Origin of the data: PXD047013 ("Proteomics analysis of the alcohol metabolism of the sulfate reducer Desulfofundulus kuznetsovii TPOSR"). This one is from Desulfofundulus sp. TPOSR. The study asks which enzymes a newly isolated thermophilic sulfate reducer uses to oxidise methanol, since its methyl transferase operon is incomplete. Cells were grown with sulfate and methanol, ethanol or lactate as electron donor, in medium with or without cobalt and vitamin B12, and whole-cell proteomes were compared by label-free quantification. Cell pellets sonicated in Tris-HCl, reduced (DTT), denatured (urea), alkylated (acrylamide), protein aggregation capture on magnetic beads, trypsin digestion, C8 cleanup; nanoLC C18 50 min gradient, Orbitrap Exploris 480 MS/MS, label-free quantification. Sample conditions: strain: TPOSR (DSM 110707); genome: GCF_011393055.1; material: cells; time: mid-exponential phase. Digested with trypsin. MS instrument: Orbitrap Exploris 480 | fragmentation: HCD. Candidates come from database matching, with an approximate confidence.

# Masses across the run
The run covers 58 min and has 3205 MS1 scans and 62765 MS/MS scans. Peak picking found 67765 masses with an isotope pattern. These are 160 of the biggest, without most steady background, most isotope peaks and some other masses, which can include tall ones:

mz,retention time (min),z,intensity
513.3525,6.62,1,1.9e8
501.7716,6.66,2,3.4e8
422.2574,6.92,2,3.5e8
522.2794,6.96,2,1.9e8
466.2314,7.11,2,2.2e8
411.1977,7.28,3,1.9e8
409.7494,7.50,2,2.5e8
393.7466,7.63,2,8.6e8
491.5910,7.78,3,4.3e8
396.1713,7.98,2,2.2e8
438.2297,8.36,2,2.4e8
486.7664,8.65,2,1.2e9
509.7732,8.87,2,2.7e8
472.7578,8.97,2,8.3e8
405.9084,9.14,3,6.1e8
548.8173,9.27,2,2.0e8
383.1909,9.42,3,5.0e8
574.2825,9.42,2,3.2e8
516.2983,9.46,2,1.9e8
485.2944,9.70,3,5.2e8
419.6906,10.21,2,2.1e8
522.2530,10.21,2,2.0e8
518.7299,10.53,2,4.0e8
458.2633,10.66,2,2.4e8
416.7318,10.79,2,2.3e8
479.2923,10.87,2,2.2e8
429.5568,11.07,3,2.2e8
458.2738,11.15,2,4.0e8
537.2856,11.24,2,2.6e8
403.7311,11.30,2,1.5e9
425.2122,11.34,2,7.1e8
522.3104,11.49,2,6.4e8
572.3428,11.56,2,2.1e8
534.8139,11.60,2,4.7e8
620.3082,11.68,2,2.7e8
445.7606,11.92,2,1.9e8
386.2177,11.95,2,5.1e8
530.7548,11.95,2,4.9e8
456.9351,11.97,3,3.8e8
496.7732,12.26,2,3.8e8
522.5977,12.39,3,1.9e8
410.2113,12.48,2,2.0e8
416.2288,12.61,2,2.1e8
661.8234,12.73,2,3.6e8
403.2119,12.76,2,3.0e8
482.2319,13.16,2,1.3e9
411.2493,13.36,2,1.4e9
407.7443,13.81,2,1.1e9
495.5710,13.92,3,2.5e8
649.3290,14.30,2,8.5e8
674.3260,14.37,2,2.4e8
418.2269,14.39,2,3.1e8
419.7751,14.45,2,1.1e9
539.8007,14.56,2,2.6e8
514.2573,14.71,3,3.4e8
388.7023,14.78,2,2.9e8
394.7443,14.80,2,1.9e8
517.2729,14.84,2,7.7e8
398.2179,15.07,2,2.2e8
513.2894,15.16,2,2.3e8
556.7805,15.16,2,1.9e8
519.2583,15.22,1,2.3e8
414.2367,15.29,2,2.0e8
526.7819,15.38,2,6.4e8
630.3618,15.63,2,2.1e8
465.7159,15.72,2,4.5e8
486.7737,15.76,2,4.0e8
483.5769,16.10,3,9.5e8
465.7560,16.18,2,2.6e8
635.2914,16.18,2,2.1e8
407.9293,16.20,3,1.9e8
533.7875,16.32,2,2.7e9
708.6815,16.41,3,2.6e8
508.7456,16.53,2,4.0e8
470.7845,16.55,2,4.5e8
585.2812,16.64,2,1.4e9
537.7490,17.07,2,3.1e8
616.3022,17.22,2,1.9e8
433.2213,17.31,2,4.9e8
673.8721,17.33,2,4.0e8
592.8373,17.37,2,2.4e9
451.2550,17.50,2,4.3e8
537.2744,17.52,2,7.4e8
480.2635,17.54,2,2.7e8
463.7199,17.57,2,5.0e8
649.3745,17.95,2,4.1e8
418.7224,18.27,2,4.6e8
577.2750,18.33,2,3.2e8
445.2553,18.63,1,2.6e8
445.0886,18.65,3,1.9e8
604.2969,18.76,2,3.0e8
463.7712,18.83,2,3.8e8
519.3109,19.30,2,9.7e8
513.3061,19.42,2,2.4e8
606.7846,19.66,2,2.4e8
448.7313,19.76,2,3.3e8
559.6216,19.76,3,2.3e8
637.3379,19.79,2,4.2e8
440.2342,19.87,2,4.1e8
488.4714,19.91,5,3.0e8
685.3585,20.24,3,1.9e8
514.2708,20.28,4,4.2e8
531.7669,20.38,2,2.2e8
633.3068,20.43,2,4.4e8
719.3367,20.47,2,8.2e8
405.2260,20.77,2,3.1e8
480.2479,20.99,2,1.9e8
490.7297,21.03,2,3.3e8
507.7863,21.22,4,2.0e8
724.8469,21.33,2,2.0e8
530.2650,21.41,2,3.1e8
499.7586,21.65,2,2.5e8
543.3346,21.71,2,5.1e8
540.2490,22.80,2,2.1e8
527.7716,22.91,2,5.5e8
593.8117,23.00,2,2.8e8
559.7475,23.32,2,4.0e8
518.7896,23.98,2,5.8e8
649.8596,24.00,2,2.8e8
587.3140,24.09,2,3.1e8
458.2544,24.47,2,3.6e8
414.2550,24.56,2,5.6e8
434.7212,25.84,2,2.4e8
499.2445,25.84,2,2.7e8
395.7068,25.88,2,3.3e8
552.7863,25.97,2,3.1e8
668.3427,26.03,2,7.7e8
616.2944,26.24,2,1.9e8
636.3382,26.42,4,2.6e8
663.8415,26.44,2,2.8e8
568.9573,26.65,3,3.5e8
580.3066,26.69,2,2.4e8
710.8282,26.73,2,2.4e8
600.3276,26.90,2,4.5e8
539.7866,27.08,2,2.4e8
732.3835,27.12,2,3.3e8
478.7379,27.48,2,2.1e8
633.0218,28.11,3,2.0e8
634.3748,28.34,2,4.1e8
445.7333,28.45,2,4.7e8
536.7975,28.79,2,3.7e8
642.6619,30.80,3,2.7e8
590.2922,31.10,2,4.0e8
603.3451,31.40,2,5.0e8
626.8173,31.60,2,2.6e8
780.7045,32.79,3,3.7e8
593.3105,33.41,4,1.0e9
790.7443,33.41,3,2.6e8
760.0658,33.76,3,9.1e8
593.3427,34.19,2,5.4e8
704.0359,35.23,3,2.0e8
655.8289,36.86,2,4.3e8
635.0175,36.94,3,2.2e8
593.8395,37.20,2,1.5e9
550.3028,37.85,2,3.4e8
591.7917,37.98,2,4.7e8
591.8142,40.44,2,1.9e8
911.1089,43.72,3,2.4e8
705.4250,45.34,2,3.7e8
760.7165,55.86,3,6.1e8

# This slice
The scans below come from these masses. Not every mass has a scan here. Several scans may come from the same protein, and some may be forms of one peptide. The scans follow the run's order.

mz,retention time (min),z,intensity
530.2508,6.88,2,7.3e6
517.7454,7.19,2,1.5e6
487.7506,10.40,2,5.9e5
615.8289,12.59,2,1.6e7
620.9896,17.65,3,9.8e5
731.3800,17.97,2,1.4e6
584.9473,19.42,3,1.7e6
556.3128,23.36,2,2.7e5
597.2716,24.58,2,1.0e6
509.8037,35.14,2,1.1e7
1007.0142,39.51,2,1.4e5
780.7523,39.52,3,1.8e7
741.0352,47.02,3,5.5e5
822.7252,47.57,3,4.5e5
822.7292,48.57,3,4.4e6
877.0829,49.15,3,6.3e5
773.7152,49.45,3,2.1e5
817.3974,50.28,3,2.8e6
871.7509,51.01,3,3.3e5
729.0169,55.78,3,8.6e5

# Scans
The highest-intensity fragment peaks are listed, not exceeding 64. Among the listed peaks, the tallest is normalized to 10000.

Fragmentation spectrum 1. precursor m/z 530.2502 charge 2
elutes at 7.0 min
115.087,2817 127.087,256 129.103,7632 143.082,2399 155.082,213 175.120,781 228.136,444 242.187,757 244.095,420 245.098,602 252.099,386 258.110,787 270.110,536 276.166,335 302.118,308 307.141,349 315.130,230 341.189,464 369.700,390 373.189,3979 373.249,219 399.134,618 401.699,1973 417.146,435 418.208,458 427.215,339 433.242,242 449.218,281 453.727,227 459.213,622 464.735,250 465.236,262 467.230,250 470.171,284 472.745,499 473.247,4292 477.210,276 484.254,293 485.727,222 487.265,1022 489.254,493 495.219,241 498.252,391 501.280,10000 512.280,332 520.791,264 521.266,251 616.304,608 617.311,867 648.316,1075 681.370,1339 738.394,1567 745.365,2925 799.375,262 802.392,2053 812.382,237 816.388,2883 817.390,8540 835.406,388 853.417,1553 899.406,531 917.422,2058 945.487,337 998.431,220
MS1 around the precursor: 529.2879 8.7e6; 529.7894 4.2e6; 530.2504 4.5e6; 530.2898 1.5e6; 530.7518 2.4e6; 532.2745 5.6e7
Call: AADGPM[Oxidation]PQTR, probability 99%
From: Elongation factor Tu (tuf, A0A1M6M036, Desulfofundulus thermosubterraneus)
Annotated peaks:
| m/z | ion |
|---|---|
| 501.280 | y4 |
| 373.189 | y6++ |
| 745.365 | y6 |
| 115.087 | a2 |
| 143.082 | b2 |
| 917.422 | y8 |
| 802.392 | y7 |
| 401.699 | y7++ |
| 738.394 | y7-CH4SO |
| 853.417 | y8-CH4SO |
| 681.370 | y6-CH4SO |
| 648.316 | y5 |
| 258.110 | b3 |
| 175.120 | y1 |
| 459.213 | y8++ |
| 245.098 | internal PM[Oxidation] |
| 270.110 | internal DGP |
| 899.406 | y8-H2O |
| 341.189 | y6-CH4SO++ |
| 417.146 | internal DGPM[Oxidation] |
| 244.095 | internal ADG |
| 498.252 | precursor-CH4SO++ |
| 369.700 | y7-CH4SO++ |
| 427.215 | y8-CH4SO++ |
| 276.166 | y2 |
| 302.118 | internal GPM[Oxidation] |
| 484.254 | y4-NH3 |
| 127.087 | internal GP-CO |
| 495.219 | b6-CH4SO |
| 315.130 | b4 |
| 485.727 | y9-H2O++ |
| 155.082 | internal GP |

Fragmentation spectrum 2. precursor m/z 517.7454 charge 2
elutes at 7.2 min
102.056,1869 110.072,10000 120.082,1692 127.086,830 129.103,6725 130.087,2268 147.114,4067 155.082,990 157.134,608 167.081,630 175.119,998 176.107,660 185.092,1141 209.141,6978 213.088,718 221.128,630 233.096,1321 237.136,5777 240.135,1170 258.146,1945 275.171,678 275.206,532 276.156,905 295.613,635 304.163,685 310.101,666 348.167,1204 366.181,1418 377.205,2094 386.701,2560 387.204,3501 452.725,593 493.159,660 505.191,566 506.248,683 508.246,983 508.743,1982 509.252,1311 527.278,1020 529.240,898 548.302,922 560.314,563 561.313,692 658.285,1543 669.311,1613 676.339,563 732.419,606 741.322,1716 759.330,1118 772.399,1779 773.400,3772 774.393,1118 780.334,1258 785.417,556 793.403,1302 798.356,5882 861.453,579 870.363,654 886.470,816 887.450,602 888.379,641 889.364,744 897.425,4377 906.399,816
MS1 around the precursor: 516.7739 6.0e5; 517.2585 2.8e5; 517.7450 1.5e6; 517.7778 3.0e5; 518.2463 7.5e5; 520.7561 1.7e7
Call: HVEYETEK, probability 99%
From: Elongation factor Tu (tuf, A0A1M6M036, Desulfofundulus thermosubterraneus)
Annotated peaks:
| m/z | ion |
|---|---|
| 110.072 | Imm-H |
| 209.141 | a2 |
| 129.103 | y1-H2O |
| 798.356 | y6 |
| 237.136 | b2 |
| 897.425 | y7 |
| 147.114 | y1 |
| 130.087 | y1-NH3 |
| 377.205 | y3 |
| 508.743 | precursor-H2O++ |
| 258.146 | y2-H2O |
| 102.056 | Imm-E |
| 741.322 | b6-H2O |
| 669.311 | y5 |
| 658.285 | b5 |
| 366.181 | b3 |
| 348.167 | b3-H2O |
| 759.330 | b6 |
| 276.156 | y2 |
| 529.240 | b4 |
| 506.248 | y4 |
| 870.363 | b7-H2O |
| 888.379 | b7 |

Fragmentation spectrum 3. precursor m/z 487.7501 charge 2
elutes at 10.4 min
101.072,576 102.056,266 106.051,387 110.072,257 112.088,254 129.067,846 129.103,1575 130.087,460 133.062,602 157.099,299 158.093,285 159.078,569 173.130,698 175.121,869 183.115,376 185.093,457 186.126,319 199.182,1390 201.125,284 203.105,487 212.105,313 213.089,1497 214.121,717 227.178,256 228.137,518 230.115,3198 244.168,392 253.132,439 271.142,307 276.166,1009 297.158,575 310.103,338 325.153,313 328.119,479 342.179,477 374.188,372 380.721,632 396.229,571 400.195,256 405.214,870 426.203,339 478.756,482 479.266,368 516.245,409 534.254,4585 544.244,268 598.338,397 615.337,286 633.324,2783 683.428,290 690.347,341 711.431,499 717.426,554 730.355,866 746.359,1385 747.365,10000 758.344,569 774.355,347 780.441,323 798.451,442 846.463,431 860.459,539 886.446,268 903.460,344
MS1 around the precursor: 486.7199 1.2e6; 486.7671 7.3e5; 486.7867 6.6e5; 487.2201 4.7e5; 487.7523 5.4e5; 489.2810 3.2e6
Call: AGVNVEETR, probability 99%
From: Small ribosomal subunit protein bS20 (rpsT, A0A1M6AC17, Desulfofundulus thermosubterraneus)
Annotated peaks:
| m/z | ion |
|---|---|
| 747.365 | y6 |
| 534.254 | y4 |
| 633.324 | y5 |
| 129.103 | internal GV-CO |
| 276.166 | y2 |
| 405.214 | y3 |
| 175.121 | y1 |
| 730.355 | y6-NH3 |
| 129.067 | b2 |
| 214.121 | internal VN |
| 101.072 | a2 |
| 228.137 | b3 |
| 342.179 | b4 |
| 516.245 | y4-H2O |
| 374.188 | y6++ |
| 903.460 | y8 |
| 186.126 | internal VN-CO |
| 325.153 | b4-NH3 |
| 271.142 | internal GVN |
| 157.099 | internal GV |
| 158.093 | y1-NH3 |
| 886.446 | y8-NH3 |
| 102.056 | Imm-E |
| 112.088 | Imm-R-NH3 |

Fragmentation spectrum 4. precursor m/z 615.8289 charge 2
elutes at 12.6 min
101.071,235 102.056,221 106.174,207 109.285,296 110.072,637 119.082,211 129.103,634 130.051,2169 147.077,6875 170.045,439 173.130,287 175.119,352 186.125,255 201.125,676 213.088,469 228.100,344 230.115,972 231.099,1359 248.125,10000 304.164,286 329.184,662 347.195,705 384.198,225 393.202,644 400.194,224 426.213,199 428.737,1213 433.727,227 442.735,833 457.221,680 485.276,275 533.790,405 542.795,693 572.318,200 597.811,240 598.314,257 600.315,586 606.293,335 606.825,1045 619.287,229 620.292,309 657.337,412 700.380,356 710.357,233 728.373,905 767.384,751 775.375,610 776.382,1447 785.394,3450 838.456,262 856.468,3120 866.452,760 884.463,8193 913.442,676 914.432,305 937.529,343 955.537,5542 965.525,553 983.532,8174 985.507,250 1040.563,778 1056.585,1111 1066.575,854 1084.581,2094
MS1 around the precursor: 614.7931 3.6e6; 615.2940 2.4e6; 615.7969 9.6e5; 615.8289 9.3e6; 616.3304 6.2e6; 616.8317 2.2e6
Call: EGGRTVGAGVVTQ, probability 99%
From: Elongation factor Tu (tuf, A0A1M6M036, Desulfofundulus thermosubterraneus)
Annotated peaks:
| m/z | ion |
|---|---|
| 248.125 | y2 |
| 884.463 | b10 |
| 983.532 | b11 |
| 147.077 | y1 |
| 955.537 | a11 |
| 785.394 | b9 |
| 856.468 | a10 |
| 130.051 | y1-NH3 |
| 1084.581 | b12 |
| 231.099 | y2-NH3 |
| 1056.585 | a12 |
| 606.825 | precursor-H2O++ |
| 230.115 | y2-H2O |
| 728.373 | b8 |
| 1066.575 | b12-H2O |
| 442.735 | b10++ |
| 866.452 | b10-H2O |
| 767.384 | b9-H2O |
| 347.195 | y3 |
| 542.795 | b12++ |
| 201.125 | internal TV |
| 329.184 | y3-H2O |
| 393.202 | b9++ |
| 600.315 | b6 |
| 965.525 | b11-H2O |
| 657.337 | b7 |
| 533.790 | b12-H2O++ |
| 700.380 | a8 |
| 173.130 | internal TV-CO |
| 485.276 | y5-H2O |
| 101.071 | Imm-Q |
| 710.357 | b8-H2O |
| 433.727 | b10-H2O++ |
| 384.198 | b9-H2O++ |
| 400.194 | b4 |
| 102.056 | a1 |
| 572.318 | a6 |

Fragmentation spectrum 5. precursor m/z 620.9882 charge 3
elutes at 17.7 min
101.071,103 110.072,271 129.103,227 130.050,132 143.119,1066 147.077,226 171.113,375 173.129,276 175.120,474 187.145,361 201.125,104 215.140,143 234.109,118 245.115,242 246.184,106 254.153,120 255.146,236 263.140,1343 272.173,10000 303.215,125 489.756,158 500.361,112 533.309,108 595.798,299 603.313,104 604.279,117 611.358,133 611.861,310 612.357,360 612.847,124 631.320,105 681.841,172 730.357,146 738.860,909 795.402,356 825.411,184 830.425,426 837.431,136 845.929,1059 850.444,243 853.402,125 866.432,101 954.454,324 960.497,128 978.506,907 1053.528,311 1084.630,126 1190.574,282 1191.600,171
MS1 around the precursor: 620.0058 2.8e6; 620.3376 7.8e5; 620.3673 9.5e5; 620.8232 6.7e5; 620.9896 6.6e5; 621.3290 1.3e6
Call: GITINTAHVEYETEKR, probability 99%
From: Elongation factor Tu (tuf, A0A1M6M036, Desulfofundulus thermosubterraneus)
Annotated peaks:
| m/z | ion |
|---|---|
| 143.119 | a2 |
| 845.929 | y14++ |
| 738.860 | y12++ |
| 175.120 | y1 |
| 171.113 | b2 |
| 795.402 | y13++ |
| 954.454 | y7 |
| 1053.528 | y8 |
| 595.798 | y9++ |
| 1190.574 | y9 |
| 110.072 | Imm-H |
| 825.411 | y6 |
| 681.841 | y11++ |
| 730.357 | y12-NH3++ |
| 303.215 | y2 |
| 254.153 | b3-H2O |
| 533.309 | y4 |
| 631.320 | y10++ |

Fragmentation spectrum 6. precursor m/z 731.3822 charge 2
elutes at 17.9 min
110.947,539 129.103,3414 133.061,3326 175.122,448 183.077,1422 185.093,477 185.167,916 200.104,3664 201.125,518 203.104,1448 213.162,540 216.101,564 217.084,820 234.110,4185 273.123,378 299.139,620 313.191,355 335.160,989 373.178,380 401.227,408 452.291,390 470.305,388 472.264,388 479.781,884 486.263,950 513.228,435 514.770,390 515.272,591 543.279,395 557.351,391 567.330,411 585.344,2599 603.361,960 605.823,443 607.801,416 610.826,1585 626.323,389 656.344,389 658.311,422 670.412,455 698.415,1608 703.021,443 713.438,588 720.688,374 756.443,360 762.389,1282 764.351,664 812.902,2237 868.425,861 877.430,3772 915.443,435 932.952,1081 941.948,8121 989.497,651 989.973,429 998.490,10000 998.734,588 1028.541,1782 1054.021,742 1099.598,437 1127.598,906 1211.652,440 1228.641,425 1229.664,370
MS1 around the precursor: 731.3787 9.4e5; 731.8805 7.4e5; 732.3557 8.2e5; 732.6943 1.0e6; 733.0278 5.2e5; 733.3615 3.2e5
Call: VLKEDIGTGDVTTN, probability 99%
From: Probable nicotinate-nucleotide pyrophosphorylase [carboxylating] (SAMN02745219_01076, A0A1M6E041, Desulfofundulus thermosubterraneus)
Annotated peaks:
| m/z | ion |
|---|---|
| 234.110 | y2 |
| 877.430 | y9 |
| 133.061 | y1 |
| 1028.541 | b10 |
| 698.415 | b6 |
| 335.160 | y3 |
| 486.263 | internal LKED |
| 185.167 | a2 |
| 1127.598 | b11 |
| 217.084 | y2-NH3 |
| 764.351 | y8 |
| 216.101 | y2-H2O |
| 213.162 | b2 |
| 605.823 | b12-H2O++ |
| 1228.641 | b12 |
| 514.770 | b10++ |
| 452.291 | b4-H2O |
| 656.344 | b13-H2O++ |
| 470.305 | b4 |
| 373.178 | internal KED |

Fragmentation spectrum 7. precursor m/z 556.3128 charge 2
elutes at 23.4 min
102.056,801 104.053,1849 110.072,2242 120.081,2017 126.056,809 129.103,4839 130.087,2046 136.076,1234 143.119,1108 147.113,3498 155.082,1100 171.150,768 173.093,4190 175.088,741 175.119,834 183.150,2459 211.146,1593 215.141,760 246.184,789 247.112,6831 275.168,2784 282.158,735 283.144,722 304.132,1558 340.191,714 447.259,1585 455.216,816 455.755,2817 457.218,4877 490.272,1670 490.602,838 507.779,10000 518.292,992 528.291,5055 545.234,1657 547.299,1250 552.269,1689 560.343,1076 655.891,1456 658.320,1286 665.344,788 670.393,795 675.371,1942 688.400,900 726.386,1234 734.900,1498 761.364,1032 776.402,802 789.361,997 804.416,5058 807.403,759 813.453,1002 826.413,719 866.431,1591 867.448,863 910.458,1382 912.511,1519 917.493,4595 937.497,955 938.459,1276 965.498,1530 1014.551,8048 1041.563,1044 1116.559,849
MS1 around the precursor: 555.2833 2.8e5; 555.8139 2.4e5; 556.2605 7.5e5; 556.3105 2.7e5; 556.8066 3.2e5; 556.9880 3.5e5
Call: PPLEDISGGVK, probability 90%
From: Cobyrinate a,c-diamide synthase (cbiA, A0A1M6DAQ9, Desulfofundulus thermosubterraneus)
Annotated peaks:
| m/z | ion |
|---|---|
| 507.779 | y10++ |
| 1014.551 | y10 |
| 804.416 | y8 |
| 129.103 | y1-H2O |
| 917.493 | y9 |
| 147.113 | y1 |
| 130.087 | y1-NH3 |
| 675.371 | y7 |
| 552.269 | b5 |
| 866.431 | b9 |
| 447.259 | y5 |
| 965.498 | b10 |
| 547.299 | precursor-H2O++ |
| 560.343 | y6 |
| 937.497 | a10 |
| 455.216 | internal PLED |
| 102.056 | Imm-E |
| 246.184 | y2 |
| 340.191 | internal PLE |

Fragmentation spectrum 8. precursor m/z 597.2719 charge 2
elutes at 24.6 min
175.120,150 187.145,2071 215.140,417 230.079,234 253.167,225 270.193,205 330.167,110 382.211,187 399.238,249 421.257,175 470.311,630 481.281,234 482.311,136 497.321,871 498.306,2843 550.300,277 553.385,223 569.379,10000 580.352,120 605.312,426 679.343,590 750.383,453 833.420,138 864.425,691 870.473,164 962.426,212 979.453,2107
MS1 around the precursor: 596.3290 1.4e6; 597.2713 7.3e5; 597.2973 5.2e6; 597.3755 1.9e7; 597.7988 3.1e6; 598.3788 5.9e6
Call: DNMDIPTMTR, probability 70%
From: Probable nicotinate-nucleotide pyrophosphorylase [carboxylating] (SAMN02745219_01076, A0A1M6E041, Desulfofundulus thermosubterraneus), if the peptide is right
Annotated peaks:
| m/z | ion |
|---|---|
| 605.312 | y5 |
| 230.079 | b2 |
| 175.120 | y1 |
| 833.420 | y7 |

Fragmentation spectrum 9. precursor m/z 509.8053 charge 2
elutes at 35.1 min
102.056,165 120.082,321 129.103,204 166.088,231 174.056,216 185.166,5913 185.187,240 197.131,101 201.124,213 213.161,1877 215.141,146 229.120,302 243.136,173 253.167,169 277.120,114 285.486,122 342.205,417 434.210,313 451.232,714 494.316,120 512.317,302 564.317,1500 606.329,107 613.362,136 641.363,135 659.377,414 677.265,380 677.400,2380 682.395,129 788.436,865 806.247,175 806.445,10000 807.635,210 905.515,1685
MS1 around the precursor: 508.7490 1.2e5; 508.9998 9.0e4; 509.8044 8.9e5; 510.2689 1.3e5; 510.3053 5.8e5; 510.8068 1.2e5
Call: LVELIREF, probability 99%
From: Probable nicotinate-nucleotide pyrophosphorylase [carboxylating] (SAMN02745219_01076, A0A1M6E041, Desulfofundulus thermosubterraneus)
Annotated peaks:
| m/z | ion |
|---|---|
| 806.445 | y6 |
| 185.166 | a2 |
| 677.400 | y5 |
| 213.161 | b2 |
| 905.515 | y7 |
| 564.317 | y4 |
| 788.436 | y6-H2O |
| 451.232 | y3 |
| 342.205 | b3 |
| 120.082 | Imm-F |
| 434.210 | y3-NH3 |
| 229.120 | internal VE |
| 166.088 | y1 |
| 201.124 | internal VE-CO |
| 243.136 | internal EL |
| 102.056 | Imm-E |
| 215.141 | internal EL-CO |
| 277.120 | y2-H2O |

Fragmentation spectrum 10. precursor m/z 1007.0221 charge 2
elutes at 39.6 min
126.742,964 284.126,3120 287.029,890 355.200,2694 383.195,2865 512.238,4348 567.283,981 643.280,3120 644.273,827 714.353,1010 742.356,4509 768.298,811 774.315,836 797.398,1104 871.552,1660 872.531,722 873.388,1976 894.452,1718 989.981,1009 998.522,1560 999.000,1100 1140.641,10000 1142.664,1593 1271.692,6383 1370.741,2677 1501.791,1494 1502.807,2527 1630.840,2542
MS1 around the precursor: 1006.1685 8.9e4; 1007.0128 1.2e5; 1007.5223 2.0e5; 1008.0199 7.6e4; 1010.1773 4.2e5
Call: PEGVEMVMPGDNVRLEIK, probability 90%
From: Elongation factor Tu (tuf, A0A1M6M036, Desulfofundulus thermosubterraneus)
Annotated peaks:
| m/z | ion |
|---|---|
| 1140.641 | y10 |
| 1271.692 | y11 |
| 742.356 | b7 |
| 512.238 | b5 |
| 284.126 | b3 |
| 643.280 | b6 |
| 383.195 | b4 |
| 355.200 | a4 |
| 1370.741 | y12 |
| 1630.840 | y14 |
| 873.388 | b8 |
| 871.552 | y7 |
| 998.522 | precursor-NH3++ |
| 1501.791 | y13 |
| 714.353 | a7 |

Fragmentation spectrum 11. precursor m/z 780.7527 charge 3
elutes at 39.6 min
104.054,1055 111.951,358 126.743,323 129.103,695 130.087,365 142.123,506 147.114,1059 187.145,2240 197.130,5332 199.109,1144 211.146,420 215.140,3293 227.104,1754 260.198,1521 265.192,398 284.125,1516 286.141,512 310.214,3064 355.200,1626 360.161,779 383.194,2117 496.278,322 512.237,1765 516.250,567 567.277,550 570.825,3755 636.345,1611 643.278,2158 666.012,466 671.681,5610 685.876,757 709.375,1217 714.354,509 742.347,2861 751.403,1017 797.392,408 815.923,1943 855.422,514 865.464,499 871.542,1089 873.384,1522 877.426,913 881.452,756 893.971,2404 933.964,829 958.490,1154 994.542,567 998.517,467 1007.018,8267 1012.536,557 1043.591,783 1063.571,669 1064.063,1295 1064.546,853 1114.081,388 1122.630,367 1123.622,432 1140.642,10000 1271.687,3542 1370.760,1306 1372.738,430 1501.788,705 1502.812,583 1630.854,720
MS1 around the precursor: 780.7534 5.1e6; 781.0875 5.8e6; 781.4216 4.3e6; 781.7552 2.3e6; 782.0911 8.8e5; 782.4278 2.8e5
Against scan 10, this peptide measures about 327.21 Da heavier. The two peak together, so the shorter may have broken off the longer in the ion source. The peaks in common include that scan's y7, y10, y11, y12, y13 and y14.
Call: ITLPEGVEMVMPGDNVRLEIK, probability 99%
From: Elongation factor Tu (tuf, A0A1M6M036, Desulfofundulus thermosubterraneus)
Annotated peaks:
| m/z | ion |
|---|---|
| 1140.642 | y10 |
| 1007.018 | y18++ |
| 671.681 | y18+++ |
| 197.130 | b2-H2O |
| 570.825 | y10++ |
| 1271.687 | y11 |
| 215.140 | b2 |
| 310.214 | b3-H2O |
| 893.971 | y16++ |
| 187.145 | a2 |
| 643.278 | internal PEGVEM |
| 383.194 | internal PEGV |
| 815.923 | y14++ |
| 512.237 | internal PEGVE |
| 227.104 | internal PE |
| 636.345 | y11++ |
| 260.198 | y2 |
| 284.125 | internal PEG |
| 1370.760 | y12 |
| 709.375 | y19+++ |
| 958.490 | y17++ |
| 199.109 | internal PE-CO |
| 871.542 | y7 |
| 147.114 | y1 |
| 104.054 | Imm-M |
| 751.403 | y13++ |
| 1043.591 | y9 |
| 360.161 | internal VEM |
| 685.876 | y12++ |
| 1630.854 | y14 |
| 1501.788 | y13 |
| 129.103 | y1-H2O |
| 1063.571 | y19++ |
| 286.141 | internal EGV |
| 865.464 | y15++ |
| 1123.622 | y10-NH3 |
| 211.146 | internal LP |
| 1114.081 | y20++ |
| 1122.630 | y10-H2O |
| 130.087 | y1-NH3 |

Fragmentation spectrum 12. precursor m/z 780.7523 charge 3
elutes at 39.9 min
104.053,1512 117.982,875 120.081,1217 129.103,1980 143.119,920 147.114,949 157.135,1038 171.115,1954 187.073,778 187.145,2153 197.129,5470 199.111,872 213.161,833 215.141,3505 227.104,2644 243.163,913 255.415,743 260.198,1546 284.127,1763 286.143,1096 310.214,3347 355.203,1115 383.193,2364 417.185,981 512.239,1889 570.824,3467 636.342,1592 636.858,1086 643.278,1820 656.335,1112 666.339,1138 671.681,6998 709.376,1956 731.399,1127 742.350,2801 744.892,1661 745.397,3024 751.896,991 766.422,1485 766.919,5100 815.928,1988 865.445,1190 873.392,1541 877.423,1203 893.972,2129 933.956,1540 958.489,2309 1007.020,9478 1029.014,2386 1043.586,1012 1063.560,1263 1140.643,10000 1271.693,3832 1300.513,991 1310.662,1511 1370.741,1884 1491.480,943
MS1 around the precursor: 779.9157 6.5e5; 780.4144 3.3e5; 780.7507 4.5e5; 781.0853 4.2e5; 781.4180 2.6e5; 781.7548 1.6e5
Same precursor as scan 11 and at about the same time. Shared peaks include scan 11's y14++, y15++, y16++, y17++, y18++, y18+++, y19++ and y19+++.
Call: ITLPEGVEMVMPGDNVRLEIK, probability 99%
From: Elongation factor Tu (tuf, A0A1M6M036, Desulfofundulus thermosubterraneus)
Annotated peaks:
| m/z | ion |
|---|---|
| 1140.643 | y10 |
| 1007.020 | y18++ |
| 671.681 | y18+++ |
| 197.129 | b2-H2O |
| 1271.693 | y11 |
| 215.141 | b2 |
| 570.824 | y10++ |
| 310.214 | b3-H2O |
| 227.104 | internal PE |
| 383.193 | internal PEGV |
| 958.489 | y17++ |
| 187.145 | a2 |
| 893.972 | y16++ |
| 815.928 | y14++ |
| 129.103 | y1-H2O |
| 709.376 | y19+++ |
| 512.239 | internal PEGVE |
| 1370.741 | y12 |
| 643.278 | internal PEGVEM |
| 284.127 | internal PEG |
| 636.342 | y11++ |
| 260.198 | y2 |
| 104.053 | Imm-M |
| 1063.560 | y19++ |
| 865.445 | y15++ |
| 286.143 | internal EGV |
| 1043.586 | y9 |
| 417.185 | internal GVEM |
| 147.114 | y1 |
| 199.111 | internal PE-CO |
| 187.073 | internal EG |

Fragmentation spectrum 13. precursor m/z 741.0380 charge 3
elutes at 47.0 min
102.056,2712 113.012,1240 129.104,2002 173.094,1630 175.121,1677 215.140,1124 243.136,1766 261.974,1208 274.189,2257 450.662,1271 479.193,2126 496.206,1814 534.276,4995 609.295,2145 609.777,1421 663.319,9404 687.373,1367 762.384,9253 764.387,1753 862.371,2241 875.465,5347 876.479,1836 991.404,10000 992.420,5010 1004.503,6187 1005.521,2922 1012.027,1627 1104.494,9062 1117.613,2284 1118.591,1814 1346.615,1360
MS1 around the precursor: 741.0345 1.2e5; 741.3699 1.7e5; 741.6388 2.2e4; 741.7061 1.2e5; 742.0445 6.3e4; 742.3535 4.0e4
Call: KADM[Oxidation]VDDAELLELVEMEVR, probability 90%
From: Elongation factor Tu (tuf, A0A1M6M036, Desulfofundulus thermosubterraneus)
Annotated peaks:
| m/z | ion |
|---|---|
| 991.404 | b9 |
| 663.319 | y5 |
| 762.384 | y6 |
| 1104.494 | b10 |
| 1004.503 | y8 |
| 875.465 | y7 |
| 534.276 | y4 |
| 102.056 | Imm-E |
| 1117.613 | y9 |
| 274.189 | y2 |
| 862.371 | b8 |
| 609.295 | b11++ |
| 496.206 | b9++ |
| 243.136 | internal EL |
| 764.387 | y13-H2O++ |
| 175.121 | y1 |
| 1346.615 | b12 |
| 215.140 | internal EL-CO |

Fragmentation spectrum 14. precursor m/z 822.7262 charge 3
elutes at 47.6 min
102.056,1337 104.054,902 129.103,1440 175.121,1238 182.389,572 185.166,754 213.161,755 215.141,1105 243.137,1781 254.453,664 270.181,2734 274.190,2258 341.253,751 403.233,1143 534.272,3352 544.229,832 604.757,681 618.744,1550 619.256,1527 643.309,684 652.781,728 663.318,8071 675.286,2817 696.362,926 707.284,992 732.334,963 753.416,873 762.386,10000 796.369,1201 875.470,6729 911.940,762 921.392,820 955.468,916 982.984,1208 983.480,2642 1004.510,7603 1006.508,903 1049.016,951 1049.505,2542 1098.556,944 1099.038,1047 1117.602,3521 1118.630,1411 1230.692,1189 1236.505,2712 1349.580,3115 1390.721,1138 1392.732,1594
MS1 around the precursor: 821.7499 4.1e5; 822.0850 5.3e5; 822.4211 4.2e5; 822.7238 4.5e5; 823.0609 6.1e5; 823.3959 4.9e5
Relative to scan 13, the neutral mass is about 245.06 Da heavier. The peaks in common include scan 13's y1, y2, y4, y5, y6, y7, y8 and y9. Shifted by that mass, divided by the ion's charge: scan 13's b9++ to 618.744 (b11++ here), b10 to 1349.580 (b12 here).
Call: M[Oxidation]NKADMVDDAELLELVEMEVR, probability 50%; alternatively MNKADM[Oxidation]VDDAELLELVEMEVR, probability 45%
From: Elongation factor Tu (tuf, A0A1M6M036, Desulfofundulus thermosubterraneus)
Annotated peaks (first sequence):
| m/z | ion |
|---|---|
| 762.386 | y6 |
| 663.318 | y5 |
| 1004.510 | y8 |
| 875.470 | y7 |
| 1117.602 | y9 |
| 534.272 | y4 |
| 1349.580 | b12 |
| 675.286 | b12++ |
| 1236.505 | b11 |
| 274.190 | y2 |
| 243.137 | internal EL |
| 618.744 | b11++ |
| 102.056 | Imm-E |
| 175.121 | y1 |
| 796.369 | b14++ |
| 1230.692 | y10 |
| 403.233 | y3 |
| 215.141 | internal EL-CO |
| 707.284 | b6 |
| 104.054 | Imm-M |
| 921.392 | b8 |
| 213.161 | internal LV |
| 185.166 | internal LV-CO |

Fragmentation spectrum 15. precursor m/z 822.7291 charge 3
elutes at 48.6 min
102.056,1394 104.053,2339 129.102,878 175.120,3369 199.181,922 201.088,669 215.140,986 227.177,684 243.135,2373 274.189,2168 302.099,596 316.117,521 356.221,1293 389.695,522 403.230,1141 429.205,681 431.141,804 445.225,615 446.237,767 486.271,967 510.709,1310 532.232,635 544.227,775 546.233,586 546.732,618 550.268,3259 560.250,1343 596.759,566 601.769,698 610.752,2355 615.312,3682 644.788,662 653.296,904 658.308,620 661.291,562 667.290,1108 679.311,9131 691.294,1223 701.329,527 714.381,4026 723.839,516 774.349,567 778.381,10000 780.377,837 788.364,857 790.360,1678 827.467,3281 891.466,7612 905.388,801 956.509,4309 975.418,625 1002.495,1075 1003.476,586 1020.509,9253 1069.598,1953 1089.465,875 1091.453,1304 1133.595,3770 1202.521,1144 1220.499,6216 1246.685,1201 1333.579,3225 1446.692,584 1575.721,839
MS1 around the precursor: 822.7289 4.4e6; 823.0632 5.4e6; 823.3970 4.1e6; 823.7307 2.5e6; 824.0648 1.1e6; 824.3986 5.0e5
Call: MNKADMVDDAELLELVEM[Oxidation]EVR, probability 99%
From: Elongation factor Tu (tuf, A0A1M6M036, Desulfofundulus thermosubterraneus)
Annotated peaks:
| m/z | ion |
|---|---|
| 778.381 | y6 |
| 1020.509 | y8 |
| 679.311 | y5 |
| 891.466 | y7 |
| 1220.499 | b11 |
| 956.509 | y8-CH4SO |
| 714.381 | y6-CH4SO |
| 1133.595 | y9 |
| 615.312 | y5-CH4SO |
| 175.120 | y1 |
| 827.467 | y7-CH4SO |
| 550.268 | y4 |
| 1333.579 | b12 |
| 243.135 | internal EL |
| 610.752 | b11++ |
| 104.053 | Imm-M |
| 274.189 | y2 |
| 1069.598 | y9-CH4SO |
| 790.360 | b7 |
| 102.056 | Imm-E |
| 560.250 | b5 |
| 510.709 | b9++ |
| 1091.453 | b10 |
| 356.221 | internal ELL |
| 691.294 | b6 |
| 1246.685 | y10 |
| 403.230 | y3 |
| 667.290 | b12++ |
| 1002.495 | y8-H2O |
| 215.140 | internal EL-CO |
| 486.271 | y4-CH4SO |
| 199.181 | internal LL-CO |
| 788.364 | b14++ |
| 1575.721 | b14 |
| 431.141 | internal DDAE |
| 905.388 | b8 |
| 446.237 | y7++ |
| 227.177 | internal LL |
| 201.088 | internal AE |
| 546.732 | b10++ iso1 |
| 445.225 | b4 |
| 302.099 | internal DDA |
| 546.233 | b10++ |
| 1003.476 | y8-NH3 |
| 389.695 | y6++ |
| 316.117 | internal DAE |
| 723.839 | b13++ |

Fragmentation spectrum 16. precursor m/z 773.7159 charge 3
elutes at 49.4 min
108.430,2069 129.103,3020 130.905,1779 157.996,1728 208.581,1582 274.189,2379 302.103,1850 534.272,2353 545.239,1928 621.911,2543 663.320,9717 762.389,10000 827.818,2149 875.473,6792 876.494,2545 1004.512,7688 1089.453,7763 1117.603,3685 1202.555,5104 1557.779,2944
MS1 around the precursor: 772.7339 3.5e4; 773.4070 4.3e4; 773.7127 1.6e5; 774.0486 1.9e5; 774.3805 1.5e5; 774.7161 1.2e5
Against scan 13, the neutral mass is about 98.03 Da heavier. Recurring here: that scan's y2, y4, y5, y6, y7, y8 and y9. Shifted by that mass: that scan's b9 to 1089.453 (b10 here).
Call: NKADMVDDAELLELVEMEVR, probability 90%
From: Elongation factor Tu (tuf, A0A1M6M036, Desulfofundulus thermosubterraneus)
Annotated peaks:
| m/z | ion |
|---|---|
| 762.389 | y6 |
| 663.320 | y5 |
| 1089.453 | b10 |
| 1004.512 | y8 |
| 875.473 | y7 |
| 1202.555 | b11 |
| 1117.603 | y9 |
| 1557.779 | b14 |
| 274.189 | y2 |
| 534.272 | y4 |
| 545.239 | b10++ |
| 302.103 | internal DDA |

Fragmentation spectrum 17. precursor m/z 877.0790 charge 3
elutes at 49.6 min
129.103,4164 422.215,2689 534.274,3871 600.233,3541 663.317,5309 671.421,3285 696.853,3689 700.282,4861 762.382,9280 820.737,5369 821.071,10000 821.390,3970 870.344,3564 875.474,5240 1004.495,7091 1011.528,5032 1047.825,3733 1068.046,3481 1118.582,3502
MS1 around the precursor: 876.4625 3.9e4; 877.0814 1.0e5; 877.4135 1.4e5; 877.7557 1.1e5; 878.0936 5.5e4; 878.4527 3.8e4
Call: YM[Oxidation]NKADMVDDAELLELVEMEVR, probability 45%; alternatively YMNKADM[Oxidation]VDDAELLELVEMEVR, probability 45%
From: Elongation factor Tu (tuf, A0A1M6M036, Desulfofundulus thermosubterraneus)
Annotated peaks (first sequence):
| m/z | ion |
|---|---|
| 762.382 | y6 |
| 1004.495 | y8 |
| 663.317 | y5 |
| 875.474 | y7 |
| 700.282 | b12++ |
| 534.274 | y4 |
| 870.344 | b7 |
| 600.233 | b10++ |

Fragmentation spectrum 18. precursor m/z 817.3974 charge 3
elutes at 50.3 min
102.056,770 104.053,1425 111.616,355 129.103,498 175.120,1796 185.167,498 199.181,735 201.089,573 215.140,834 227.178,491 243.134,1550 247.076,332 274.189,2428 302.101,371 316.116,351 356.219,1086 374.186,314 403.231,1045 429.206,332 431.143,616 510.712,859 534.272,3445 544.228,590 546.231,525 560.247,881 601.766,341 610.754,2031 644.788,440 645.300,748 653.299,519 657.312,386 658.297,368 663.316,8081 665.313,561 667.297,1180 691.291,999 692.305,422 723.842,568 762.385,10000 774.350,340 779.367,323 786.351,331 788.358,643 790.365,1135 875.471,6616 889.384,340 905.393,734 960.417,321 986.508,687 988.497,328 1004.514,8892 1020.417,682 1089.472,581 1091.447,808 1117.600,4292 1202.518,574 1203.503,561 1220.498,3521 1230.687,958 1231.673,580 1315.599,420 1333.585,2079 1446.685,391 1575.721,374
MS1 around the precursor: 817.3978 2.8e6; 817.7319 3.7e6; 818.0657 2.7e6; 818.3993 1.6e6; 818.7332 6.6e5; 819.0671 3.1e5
Against scan 15, the neutral mass is about 16.00 Da lighter. Recurring here: scan 15's b12, b12++, b13++, b14, b14++, y1, y2 and y3. Moved by the same mass: scan 15's y4 to 534.272, y5 to 663.316, y6 to 762.385, y7 to 875.471, y8 to 1004.514.
Call: MNKADMVDDAELLELVEMEVR, probability 99%
From: Elongation factor Tu (tuf, A0A1M6M036, Desulfofundulus thermosubterraneus)
Annotated peaks:
| m/z | ion |
|---|---|
| 762.385 | y6 |
| 1004.514 | y8 |
| 663.316 | y5 |
| 875.471 | y7 |
| 1117.600 | y9 |
| 1220.498 | b11 |
| 534.272 | y4 |
| 274.189 | y2 |
| 1333.585 | b12 |
| 610.754 | b11++ |
| 175.120 | y1 |
| 243.134 | internal EL |
| 104.053 | Imm-M |
| 667.297 | b12++ |
| 790.365 | b7 |
| 356.219 | internal ELL |
| 403.231 | y3 |
| 691.291 | b6 |
| 1230.687 | y10 |
| 560.247 | b5 |
| 510.712 | b9++ |
| 215.140 | internal EL-CO |
| 1091.447 | b10 |
| 102.056 | Imm-E |
| 645.300 | y5-H2O |
| 199.181 | internal LL-CO |
| 905.393 | b8 |
| 986.508 | y8-H2O |
| 1020.417 | b9 |
| 788.358 | b14++ |
| 431.143 | internal DDAE |
| 201.089 | internal AE |
| 723.842 | b13++ |
| 546.231 | b10++ |
| 227.178 | internal LL |
| 1446.685 | b13 |
| 1575.721 | b14 |
| 302.101 | internal DDA |
| 658.297 | b12-H2O++ |
| 316.116 | internal DAE |
| 247.076 | internal DM |
| 374.186 | b3 |

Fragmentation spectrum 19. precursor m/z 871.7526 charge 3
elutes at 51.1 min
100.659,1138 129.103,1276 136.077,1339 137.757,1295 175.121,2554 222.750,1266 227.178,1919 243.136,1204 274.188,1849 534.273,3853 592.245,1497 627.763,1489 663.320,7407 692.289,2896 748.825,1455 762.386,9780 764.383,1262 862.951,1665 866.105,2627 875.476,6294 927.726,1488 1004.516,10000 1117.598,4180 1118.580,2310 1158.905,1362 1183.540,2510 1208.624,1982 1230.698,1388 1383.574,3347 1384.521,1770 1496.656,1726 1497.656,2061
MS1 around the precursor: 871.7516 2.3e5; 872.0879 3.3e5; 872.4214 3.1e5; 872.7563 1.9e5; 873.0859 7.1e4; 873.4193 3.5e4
Against scan 18, this peptide measures about 163.07 Da heavier. Shared peaks include scan 18's y2, y4, y5, y6, y7, y8, y9 and y10. Shifted by that mass, divided by the ion's charge: that scan's b9++ to 592.245 (b10++ here), b10++ to 627.763 (b11++ here), b11 to 1383.574 (b12 here), b11++ to 692.289 (b12++ here), b12 to 1496.656 (b13 here).
Call: YMNKADMVDDAELLELVEMEVR, probability 99%
From: Elongation factor Tu (tuf, A0A1M6M036, Desulfofundulus thermosubterraneus)
Annotated peaks:
| m/z | ion |
|---|---|
| 1004.516 | y8 |
| 762.386 | y6 |
| 663.320 | y5 |
| 875.476 | y7 |
| 1117.598 | y9 |
| 534.273 | y4 |
| 1383.574 | b12 |
| 692.289 | b12++ |
| 175.121 | y1 |
| 1497.656 | b13 iso1 |
| 227.178 | internal LL |
| 274.188 | y2 |
| 1496.656 | b13 |
| 592.245 | b10++ |
| 627.763 | b11++ |
| 748.825 | b13++ |
| 1230.698 | y10 |
| 136.077 | Imm-Y |
| 764.383 | y13-H2O++ |
| 243.136 | internal EL |

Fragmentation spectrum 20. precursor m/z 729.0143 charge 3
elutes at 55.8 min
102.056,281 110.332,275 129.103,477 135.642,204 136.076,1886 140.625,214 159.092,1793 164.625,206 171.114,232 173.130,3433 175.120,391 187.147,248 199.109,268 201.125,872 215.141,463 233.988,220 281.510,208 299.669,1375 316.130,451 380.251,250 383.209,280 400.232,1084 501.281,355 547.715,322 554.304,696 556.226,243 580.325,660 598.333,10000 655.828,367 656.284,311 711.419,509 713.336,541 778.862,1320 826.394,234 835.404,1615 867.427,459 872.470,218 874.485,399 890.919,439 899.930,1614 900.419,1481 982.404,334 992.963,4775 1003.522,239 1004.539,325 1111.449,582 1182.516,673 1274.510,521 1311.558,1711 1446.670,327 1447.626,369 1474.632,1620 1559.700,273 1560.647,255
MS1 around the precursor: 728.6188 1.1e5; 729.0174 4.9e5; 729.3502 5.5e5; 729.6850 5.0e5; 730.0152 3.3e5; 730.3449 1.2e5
Call: SIWELMDAVDEYIPTPQR, carrying a sodium ion in place of a proton (+21.982 Da) at an undetermined site, probability 90%
From: Elongation factor Tu (tuf, A0A1M6M036, Desulfofundulus thermosubterraneus)
Annotated peaks:
| m/z | ion |
|---|---|
| 598.333 | y5 |
| 992.963 | y16++ |
| 173.130 | a2 |
| 136.076 | Imm-Y |
| 159.092 | Imm-W |
| 1311.558 | b11 |
| 1474.632 | b12 |
| 835.404 | y14++ |
| 899.930 | y15++ |
| 299.669 | y5++ |
| 778.862 | y13++ |
| 400.232 | y3 |
| 201.125 | b2 |
| 1182.516 | b10 |
| 580.325 | y5-H2O |
| 713.336 | y12++ |
| 711.419 | y6 |
| 316.130 | internal WE |
| 890.919 | y15-H2O++ |
| 874.485 | y7 |
| 175.120 | y1 |
| 655.828 | y11++ |
| 501.281 | y4 |
| 102.056 | Imm-E |
| 383.209 | y3-NH3 |
| 199.109 | internal PT |
| 1003.522 | y8 |
| 826.394 | y14-H2O++ |
| 171.114 | internal AV |

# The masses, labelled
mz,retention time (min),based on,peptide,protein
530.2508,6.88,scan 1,AADGPM[Oxidation]PQTR,tuf
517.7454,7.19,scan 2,HVEYETEK,tuf
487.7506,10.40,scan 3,AGVNVEETR,rpsT
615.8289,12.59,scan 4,EGGRTVGAGVVTQ,tuf
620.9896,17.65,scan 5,GITINTAHVEYETEKR,tuf
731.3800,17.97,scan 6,VLKEDIGTGDVTTN,Probable nicotinate-nucleotide pyrophosphorylase [carboxylating] (A0A1M6E041)
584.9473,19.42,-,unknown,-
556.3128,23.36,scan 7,PPLEDISGGVK,cbiA
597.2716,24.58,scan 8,DNMDIPTMTR (uncertain),"Probable nicotinate-nucleotide pyrophosphorylase [carboxylating] (A0A1M6E041), if the peptide is right"
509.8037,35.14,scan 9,LVELIREF,Probable nicotinate-nucleotide pyrophosphorylase [carboxylating] (A0A1M6E041)
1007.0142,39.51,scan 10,PEGVEMVMPGDNVRLEIK,tuf
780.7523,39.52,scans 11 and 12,ITLPEGVEMVMPGDNVRLEIK,tuf
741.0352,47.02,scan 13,KADM[Oxidation]VDDAELLELVEMEVR,tuf
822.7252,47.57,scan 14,M[Oxidation]NKADMVDDAELLELVEMEVR (site uncertain),tuf
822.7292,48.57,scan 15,MNKADMVDDAELLELVEM[Oxidation]EVR,tuf
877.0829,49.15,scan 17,YM[Oxidation]NKADMVDDAELLELVEMEVR (site uncertain),tuf
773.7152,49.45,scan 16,NKADMVDDAELLELVEMEVR,tuf
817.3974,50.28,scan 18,MNKADMVDDAELLELVEMEVR,tuf
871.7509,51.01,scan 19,YMNKADMVDDAELLELVEMEVR,tuf
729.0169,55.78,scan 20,SIWELMDAVDEYIPTPQR with a sodium ion in place of a proton (+21.982 Da); the site is not settled,tuf

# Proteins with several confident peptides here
- Scans 1, 2, 4, 5, 10, 11, 12, 13, 14, 15, 16, 17, 18, 19 and 20: 11 peptides of Elongation factor Tu (tuf, A0A1M6M036, Desulfofundulus thermosubterraneus). These scans cover residues 60-75, 108-117, 134-155, 193-210, 348-368 and 385-397 of its 400 residues.
- Scans 6 and 9: 2 peptides of Probable nicotinate-nucleotide pyrophosphorylase [carboxylating] (SAMN02745219_01076, A0A1M6E041, Desulfofundulus thermosubterraneus). These scans cover residues 13-26 and 116-123 of its 281 residues. Scan 8 may belong here too.